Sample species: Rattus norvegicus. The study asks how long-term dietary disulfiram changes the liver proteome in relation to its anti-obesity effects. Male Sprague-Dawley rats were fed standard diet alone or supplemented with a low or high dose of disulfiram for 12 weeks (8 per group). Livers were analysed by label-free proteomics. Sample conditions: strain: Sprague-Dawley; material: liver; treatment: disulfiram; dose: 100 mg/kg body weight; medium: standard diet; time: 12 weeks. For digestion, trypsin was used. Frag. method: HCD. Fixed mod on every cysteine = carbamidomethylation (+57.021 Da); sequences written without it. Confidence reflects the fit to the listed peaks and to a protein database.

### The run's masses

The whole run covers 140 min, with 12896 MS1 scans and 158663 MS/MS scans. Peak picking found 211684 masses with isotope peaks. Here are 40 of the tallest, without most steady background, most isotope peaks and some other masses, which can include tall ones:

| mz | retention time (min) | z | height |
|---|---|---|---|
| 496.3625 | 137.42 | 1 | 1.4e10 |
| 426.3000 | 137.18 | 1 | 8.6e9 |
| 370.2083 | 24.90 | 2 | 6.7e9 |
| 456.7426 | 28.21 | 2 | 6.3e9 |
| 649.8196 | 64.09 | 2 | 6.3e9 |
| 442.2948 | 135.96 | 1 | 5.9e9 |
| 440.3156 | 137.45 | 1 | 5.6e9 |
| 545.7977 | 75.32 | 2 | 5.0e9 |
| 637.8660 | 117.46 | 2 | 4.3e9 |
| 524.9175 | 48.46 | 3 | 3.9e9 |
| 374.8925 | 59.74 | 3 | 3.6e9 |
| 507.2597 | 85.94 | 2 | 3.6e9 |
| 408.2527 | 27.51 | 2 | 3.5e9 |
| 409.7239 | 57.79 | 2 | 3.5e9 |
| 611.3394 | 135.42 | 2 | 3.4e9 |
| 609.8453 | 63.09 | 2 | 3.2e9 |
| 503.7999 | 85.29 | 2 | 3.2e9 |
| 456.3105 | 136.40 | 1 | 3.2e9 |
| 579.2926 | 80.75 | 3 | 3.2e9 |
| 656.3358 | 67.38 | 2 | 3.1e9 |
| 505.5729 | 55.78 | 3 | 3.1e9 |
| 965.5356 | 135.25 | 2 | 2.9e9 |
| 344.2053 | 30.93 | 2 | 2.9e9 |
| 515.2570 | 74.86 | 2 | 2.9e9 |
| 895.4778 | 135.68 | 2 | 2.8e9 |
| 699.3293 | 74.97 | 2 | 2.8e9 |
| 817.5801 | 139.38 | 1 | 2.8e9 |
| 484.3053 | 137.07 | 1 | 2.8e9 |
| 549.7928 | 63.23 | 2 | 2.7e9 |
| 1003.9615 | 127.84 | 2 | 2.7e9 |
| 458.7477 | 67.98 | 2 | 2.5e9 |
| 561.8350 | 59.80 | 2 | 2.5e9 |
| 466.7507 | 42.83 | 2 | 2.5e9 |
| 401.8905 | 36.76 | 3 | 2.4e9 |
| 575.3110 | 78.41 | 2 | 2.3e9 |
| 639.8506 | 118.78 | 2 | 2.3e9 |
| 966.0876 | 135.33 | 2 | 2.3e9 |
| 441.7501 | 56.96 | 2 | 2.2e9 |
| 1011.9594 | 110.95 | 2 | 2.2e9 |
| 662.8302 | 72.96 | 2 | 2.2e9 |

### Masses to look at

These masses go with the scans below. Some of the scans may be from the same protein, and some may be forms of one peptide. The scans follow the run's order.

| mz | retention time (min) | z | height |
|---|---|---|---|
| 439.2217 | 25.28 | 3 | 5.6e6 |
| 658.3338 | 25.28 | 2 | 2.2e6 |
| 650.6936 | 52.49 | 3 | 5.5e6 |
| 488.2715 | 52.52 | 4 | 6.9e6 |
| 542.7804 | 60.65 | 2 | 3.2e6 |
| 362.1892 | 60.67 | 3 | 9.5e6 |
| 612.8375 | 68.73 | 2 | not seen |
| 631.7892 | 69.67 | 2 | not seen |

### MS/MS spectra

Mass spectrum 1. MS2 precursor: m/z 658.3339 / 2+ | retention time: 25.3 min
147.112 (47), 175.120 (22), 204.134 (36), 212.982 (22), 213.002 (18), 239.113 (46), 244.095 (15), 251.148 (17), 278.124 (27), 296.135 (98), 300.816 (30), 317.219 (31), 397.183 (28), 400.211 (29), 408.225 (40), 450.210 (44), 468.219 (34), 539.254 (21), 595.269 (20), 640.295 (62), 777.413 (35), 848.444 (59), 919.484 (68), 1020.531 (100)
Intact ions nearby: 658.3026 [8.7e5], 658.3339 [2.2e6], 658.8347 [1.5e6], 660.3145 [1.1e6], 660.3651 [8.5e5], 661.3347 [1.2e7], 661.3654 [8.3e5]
Putative peptide: TGHTAAGTSTNGLK
Estimated probability: 0.90
From: N(4)-(Beta-N-acetylglucosaminyl)-L-asparaginase (Aga, P30919)
Assigned peaks:
y11	1020.531
b3	296.135
y10	919.484
y9	848.444
y1	147.112
internal HT	239.113
b5-H2O	450.210
y8	777.413
b5	468.219
y3	317.219
b4	397.183
b3-H2O	278.124
b6	539.254

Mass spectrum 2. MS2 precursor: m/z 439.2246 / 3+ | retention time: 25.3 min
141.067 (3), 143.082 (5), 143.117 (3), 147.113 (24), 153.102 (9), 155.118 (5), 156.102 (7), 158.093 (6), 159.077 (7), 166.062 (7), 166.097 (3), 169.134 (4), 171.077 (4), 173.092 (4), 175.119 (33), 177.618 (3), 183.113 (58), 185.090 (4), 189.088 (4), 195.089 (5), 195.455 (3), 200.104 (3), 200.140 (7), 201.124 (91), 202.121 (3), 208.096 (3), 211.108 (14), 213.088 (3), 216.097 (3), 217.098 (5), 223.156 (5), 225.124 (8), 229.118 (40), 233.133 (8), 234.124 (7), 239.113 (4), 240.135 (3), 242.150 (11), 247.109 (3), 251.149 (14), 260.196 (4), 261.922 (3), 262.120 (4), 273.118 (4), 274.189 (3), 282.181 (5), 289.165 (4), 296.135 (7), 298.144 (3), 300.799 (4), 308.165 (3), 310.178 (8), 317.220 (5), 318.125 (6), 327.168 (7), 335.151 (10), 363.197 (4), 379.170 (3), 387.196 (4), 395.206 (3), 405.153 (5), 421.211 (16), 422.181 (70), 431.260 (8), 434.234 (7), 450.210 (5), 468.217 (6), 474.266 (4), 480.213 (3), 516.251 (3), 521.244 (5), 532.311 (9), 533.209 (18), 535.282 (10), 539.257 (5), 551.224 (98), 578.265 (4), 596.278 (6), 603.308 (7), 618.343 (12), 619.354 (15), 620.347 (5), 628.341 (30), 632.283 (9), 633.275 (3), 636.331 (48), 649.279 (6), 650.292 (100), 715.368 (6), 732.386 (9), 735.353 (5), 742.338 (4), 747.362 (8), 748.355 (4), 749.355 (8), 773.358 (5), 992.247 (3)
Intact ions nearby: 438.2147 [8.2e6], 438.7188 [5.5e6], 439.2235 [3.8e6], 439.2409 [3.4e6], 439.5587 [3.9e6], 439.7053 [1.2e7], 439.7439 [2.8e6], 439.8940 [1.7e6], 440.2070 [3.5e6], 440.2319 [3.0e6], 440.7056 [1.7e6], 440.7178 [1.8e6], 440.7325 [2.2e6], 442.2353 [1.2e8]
The same neutral mass as scan 1, at another charge and at about the same time. Recurring here: scan 1's b3, b5, b6, y1 and y3.
Putative peptide: TGHTAAGTSTNGLK
Estimated probability: 0.90
From: N(4)-(Beta-N-acetylglucosaminyl)-L-asparaginase (Aga, P30919)
Assigned peaks:
y1	147.113
y5	532.311
y4	431.260
y6^2	310.178
b3	296.135
b2	159.077
b5	468.217
b7	596.278
y3	317.220
b6	539.257
b5-H2O	450.210
b6-H2O	521.244
y2	260.196
b7-H2O	578.265
b2-H2O	141.067
b4-H2O	379.170
Probably mixed in: LQTTATSR (2+), giving y1 175.119, b2 242.150, y3 363.197, y4 434.234, y5 535.282, y6 636.331

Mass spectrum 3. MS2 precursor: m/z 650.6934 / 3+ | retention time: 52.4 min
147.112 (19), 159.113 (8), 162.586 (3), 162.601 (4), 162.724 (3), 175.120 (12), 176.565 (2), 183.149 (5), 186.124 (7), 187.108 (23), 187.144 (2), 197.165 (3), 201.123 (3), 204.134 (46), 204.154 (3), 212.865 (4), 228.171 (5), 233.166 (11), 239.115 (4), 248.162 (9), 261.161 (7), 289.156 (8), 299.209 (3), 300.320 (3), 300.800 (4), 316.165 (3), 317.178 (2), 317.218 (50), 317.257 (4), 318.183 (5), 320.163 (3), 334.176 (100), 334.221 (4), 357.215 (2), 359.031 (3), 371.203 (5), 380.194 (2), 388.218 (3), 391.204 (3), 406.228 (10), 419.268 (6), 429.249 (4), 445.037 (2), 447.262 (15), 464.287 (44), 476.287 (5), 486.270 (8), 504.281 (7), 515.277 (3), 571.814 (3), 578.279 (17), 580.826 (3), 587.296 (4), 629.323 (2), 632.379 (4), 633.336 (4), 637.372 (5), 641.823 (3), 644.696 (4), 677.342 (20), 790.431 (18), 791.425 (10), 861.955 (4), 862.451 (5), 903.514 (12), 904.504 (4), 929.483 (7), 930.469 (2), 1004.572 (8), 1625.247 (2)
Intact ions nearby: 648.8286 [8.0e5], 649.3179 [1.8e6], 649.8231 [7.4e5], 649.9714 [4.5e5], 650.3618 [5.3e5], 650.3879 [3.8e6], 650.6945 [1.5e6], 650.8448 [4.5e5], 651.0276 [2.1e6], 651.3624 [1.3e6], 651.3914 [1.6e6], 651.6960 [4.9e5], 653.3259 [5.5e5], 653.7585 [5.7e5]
Putative peptide: KVLEHTTHTLLVGDSATK
Estimated probability: 0.99
From: N(4)-(Beta-N-acetylglucosaminyl)-L-asparaginase (Aga, P30919)
Assigned peaks:
y7	677.342
y1	147.112
y8	790.431
y6	578.279
y9	903.514
y4	406.228
y2	248.162
y10	1004.572
b8-NH3	929.483
y16^2 isotope	862.451
b11^2	637.372
b2	228.171
p-H2O^3	644.696
y16^2	861.955
b9-H2O^2	515.277
b10-H2O^2	571.814
b10^2	580.826
y4-H2O	388.218
internal LEH	380.194

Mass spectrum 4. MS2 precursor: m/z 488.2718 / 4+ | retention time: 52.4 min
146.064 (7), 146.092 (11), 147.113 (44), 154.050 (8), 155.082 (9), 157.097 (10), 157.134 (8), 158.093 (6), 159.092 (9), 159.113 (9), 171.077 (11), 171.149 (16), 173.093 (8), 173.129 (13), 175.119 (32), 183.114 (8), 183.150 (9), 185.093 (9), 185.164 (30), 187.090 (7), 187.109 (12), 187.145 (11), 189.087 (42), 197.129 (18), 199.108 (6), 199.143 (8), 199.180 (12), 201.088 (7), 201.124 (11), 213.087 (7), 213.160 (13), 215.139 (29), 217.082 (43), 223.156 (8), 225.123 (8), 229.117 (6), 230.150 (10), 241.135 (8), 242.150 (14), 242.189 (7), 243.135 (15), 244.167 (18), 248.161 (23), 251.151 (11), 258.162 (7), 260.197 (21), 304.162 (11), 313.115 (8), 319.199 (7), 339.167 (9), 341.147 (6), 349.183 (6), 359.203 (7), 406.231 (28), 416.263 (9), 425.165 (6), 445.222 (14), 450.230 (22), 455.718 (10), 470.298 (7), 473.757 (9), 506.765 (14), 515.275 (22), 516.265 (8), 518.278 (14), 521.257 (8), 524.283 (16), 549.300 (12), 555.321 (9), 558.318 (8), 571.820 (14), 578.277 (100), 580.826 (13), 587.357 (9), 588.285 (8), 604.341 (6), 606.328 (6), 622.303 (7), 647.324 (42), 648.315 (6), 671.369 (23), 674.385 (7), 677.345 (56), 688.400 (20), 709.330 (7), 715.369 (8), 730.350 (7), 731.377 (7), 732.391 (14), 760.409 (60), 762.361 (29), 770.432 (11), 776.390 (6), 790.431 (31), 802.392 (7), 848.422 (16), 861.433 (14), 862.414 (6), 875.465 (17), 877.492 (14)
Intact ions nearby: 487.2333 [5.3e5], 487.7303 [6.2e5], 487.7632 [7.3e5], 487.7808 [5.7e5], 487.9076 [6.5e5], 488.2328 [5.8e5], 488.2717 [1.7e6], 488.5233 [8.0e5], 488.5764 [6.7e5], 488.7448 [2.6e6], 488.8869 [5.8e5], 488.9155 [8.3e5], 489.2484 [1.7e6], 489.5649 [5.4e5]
Same neutral mass as scan 3, in a different charge state and at about the same time. Recurring here: scan 3's b10^2, y1, y2, y4, y6, y7 and y8.
Putative peptide: KVLEHTTHTLLVGDSATK
Estimated probability: 0.99
From: N(4)-(Beta-N-acetylglucosaminyl)-L-asparaginase (Aga, P30919)
Assigned peaks:
y6	578.277
y7	677.345
y1	147.113
y8	790.431
y4	406.231
y2	248.161
b9-H2O^2	515.275
b9^2	524.283
b10-H2O^2	571.820
b10^2	580.826
y2-H2O	230.150
b8^2	473.757
y5	521.257
b4	470.298
y3	319.199
Probably mixed in: MSPHSLTCVTSSR (3+), giving y1 175.119, y3 349.183, y4 450.230, y5 549.300, y6 709.330

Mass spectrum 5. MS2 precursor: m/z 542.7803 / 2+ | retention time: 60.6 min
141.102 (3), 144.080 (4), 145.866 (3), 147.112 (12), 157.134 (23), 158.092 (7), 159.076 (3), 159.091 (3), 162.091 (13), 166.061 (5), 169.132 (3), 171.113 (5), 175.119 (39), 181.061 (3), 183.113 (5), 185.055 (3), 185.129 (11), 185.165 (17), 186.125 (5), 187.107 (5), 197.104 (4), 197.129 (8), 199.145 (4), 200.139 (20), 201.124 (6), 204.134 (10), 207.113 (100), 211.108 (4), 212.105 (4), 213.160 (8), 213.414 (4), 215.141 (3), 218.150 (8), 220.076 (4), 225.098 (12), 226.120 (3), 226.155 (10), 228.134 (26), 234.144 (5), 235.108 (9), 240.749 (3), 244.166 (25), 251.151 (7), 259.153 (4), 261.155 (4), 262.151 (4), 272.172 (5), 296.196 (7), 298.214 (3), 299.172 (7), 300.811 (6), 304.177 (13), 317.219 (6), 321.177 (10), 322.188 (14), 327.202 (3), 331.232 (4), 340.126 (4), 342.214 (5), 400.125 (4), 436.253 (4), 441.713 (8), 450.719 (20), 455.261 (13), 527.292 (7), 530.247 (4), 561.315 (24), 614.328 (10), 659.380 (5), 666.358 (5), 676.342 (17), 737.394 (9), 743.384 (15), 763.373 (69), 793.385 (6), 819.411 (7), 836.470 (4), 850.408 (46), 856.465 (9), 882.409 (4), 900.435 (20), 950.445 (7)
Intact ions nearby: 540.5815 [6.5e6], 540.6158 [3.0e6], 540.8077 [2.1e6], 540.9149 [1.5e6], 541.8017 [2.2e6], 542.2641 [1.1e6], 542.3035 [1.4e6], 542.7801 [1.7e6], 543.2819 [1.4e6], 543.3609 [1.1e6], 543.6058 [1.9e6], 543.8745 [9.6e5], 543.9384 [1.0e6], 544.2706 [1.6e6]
Putative peptide: ALHSDWLSR
Estimated probability: 0.99
From: N(4)-(Beta-N-acetylglucosaminyl)-L-asparaginase (Aga, P30919)
Assigned peaks:
y6	763.373
y1	175.119
y4	561.315
a2	157.134
y7	900.435
y7^2	450.719
y5	676.342
b3	322.188
b3-H2O	304.177
b2	185.129
y7-H2O^2	441.713
y1-NH3	158.092
y2	262.151
internal HSD	340.126
imm. W	159.091

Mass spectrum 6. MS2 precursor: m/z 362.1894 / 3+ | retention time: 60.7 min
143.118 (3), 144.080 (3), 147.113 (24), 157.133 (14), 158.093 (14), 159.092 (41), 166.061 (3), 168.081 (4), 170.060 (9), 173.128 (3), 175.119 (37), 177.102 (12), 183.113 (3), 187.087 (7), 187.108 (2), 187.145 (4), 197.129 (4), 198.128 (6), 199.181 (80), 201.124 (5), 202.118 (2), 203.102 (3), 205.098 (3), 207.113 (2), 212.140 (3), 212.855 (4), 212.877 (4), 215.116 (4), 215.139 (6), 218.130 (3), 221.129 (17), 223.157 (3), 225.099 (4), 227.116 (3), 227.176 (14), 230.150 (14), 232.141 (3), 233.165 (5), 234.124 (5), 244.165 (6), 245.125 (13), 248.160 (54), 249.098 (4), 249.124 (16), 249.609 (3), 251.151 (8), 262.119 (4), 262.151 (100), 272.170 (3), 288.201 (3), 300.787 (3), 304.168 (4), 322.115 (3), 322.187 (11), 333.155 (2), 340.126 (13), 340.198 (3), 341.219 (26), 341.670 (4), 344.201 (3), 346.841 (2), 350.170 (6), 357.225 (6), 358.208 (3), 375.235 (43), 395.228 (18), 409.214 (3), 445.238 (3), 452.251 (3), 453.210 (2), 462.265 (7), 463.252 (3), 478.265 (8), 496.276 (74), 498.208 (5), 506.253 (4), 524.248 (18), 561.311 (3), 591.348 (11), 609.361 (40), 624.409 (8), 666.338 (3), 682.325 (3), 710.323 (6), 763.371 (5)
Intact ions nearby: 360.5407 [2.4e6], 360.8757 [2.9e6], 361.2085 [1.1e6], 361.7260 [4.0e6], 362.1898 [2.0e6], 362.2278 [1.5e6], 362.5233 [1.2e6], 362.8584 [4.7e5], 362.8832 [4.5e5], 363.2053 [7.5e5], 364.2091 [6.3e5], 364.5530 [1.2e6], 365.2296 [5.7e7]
Same neutral mass as scan 5, at another charge and at about the same time. The peaks in common include that scan's b3, y1, y2, y4 and y6.
Putative peptide: ALHSDWLSR
Estimated probability: 0.99
From: N(4)-(Beta-N-acetylglucosaminyl)-L-asparaginase (Aga, P30919)
Assigned peaks:
y2	262.151
y3	375.235
imm. W	159.092
y1	175.119
b5	524.248
a2	157.133
y1-NH3	158.093
y2-NH3	245.125
internal HSD	340.126
b3	322.187
y3-H2O	357.225
b6	710.323
y6	763.371
a6	682.325
b4	409.214
internal HSD-H2O	322.115
y3-NH3	358.208
y4	561.311
internal LHSD	453.210

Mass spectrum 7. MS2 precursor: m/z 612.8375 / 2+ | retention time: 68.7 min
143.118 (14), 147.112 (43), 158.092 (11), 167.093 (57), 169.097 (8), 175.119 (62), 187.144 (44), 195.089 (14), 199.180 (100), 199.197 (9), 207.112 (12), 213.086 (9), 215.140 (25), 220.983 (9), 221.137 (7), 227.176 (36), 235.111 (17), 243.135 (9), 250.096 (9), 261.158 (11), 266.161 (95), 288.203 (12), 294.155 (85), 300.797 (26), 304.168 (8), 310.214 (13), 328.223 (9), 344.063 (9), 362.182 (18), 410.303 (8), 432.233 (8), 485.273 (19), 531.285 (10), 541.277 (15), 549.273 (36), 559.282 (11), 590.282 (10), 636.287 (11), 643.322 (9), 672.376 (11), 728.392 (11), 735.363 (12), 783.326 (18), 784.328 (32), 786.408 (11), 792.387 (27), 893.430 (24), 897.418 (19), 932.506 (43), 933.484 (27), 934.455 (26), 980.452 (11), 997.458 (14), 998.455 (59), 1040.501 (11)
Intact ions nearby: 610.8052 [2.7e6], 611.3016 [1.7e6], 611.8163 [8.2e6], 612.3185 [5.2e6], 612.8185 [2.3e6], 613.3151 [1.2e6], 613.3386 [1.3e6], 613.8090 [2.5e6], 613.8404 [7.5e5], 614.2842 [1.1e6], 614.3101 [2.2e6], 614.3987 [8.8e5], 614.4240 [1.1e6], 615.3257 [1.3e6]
Putative peptide: no reliable match

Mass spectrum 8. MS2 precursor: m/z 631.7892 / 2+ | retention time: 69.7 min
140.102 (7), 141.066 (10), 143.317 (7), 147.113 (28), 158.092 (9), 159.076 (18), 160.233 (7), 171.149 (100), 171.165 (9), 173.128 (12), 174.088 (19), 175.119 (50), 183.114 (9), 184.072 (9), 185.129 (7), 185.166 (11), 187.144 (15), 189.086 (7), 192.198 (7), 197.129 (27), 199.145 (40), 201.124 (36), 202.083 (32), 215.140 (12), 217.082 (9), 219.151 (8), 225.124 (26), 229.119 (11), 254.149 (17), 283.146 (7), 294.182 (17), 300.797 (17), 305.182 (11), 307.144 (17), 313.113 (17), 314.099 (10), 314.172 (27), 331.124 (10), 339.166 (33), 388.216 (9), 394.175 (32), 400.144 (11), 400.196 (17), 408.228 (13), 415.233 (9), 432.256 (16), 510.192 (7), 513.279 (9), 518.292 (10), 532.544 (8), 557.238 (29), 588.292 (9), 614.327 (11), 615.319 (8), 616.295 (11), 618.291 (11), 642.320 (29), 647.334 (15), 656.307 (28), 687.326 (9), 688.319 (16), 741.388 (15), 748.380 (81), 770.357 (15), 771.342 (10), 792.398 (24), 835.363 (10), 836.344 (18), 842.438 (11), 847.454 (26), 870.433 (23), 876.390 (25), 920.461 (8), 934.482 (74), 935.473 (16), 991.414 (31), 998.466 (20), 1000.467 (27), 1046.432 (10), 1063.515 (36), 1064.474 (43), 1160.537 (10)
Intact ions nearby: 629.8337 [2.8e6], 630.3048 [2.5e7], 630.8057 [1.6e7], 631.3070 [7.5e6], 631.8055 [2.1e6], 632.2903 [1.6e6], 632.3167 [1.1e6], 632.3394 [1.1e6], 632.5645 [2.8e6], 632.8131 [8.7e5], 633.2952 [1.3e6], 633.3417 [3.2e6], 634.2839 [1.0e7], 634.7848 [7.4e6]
Putative peptide: GTLDGYVYSCK
Estimated probability: 0.99
From: Zinc fingers and homeoboxes protein 3 (Zhx3, Q80Z36)
Assigned peaks:
y3	394.175
y8	991.414
y4	557.238
y1	147.113
y5	656.307
y7	876.390
b2	159.076
b3-H2O	254.149
y2	307.144
b2-H2O	141.066

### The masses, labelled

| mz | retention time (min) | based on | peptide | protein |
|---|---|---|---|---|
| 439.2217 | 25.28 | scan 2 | TGHTAAGTSTNGLK | Aga |
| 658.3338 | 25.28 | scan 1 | TGHTAAGTSTNGLK | Aga |
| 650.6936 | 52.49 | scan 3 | KVLEHTTHTLLVGDSATK | Aga |
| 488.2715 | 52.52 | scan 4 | KVLEHTTHTLLVGDSATK | Aga |
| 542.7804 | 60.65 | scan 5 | ALHSDWLSR | Aga |
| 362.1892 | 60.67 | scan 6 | ALHSDWLSR | Aga |
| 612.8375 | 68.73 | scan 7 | not assigned | - |
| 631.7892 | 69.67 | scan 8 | GTLDGYVYSCK | Zhx3 |

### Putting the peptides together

- Scans 1, 2, 3, 4, 5 and 6: 3 peptides of N(4)-(Beta-N-acetylglucosaminyl)-L-asparaginase (Aga, P30919). These scans cover residues 117-134, 153-161 and 214-227 of its 345 residues.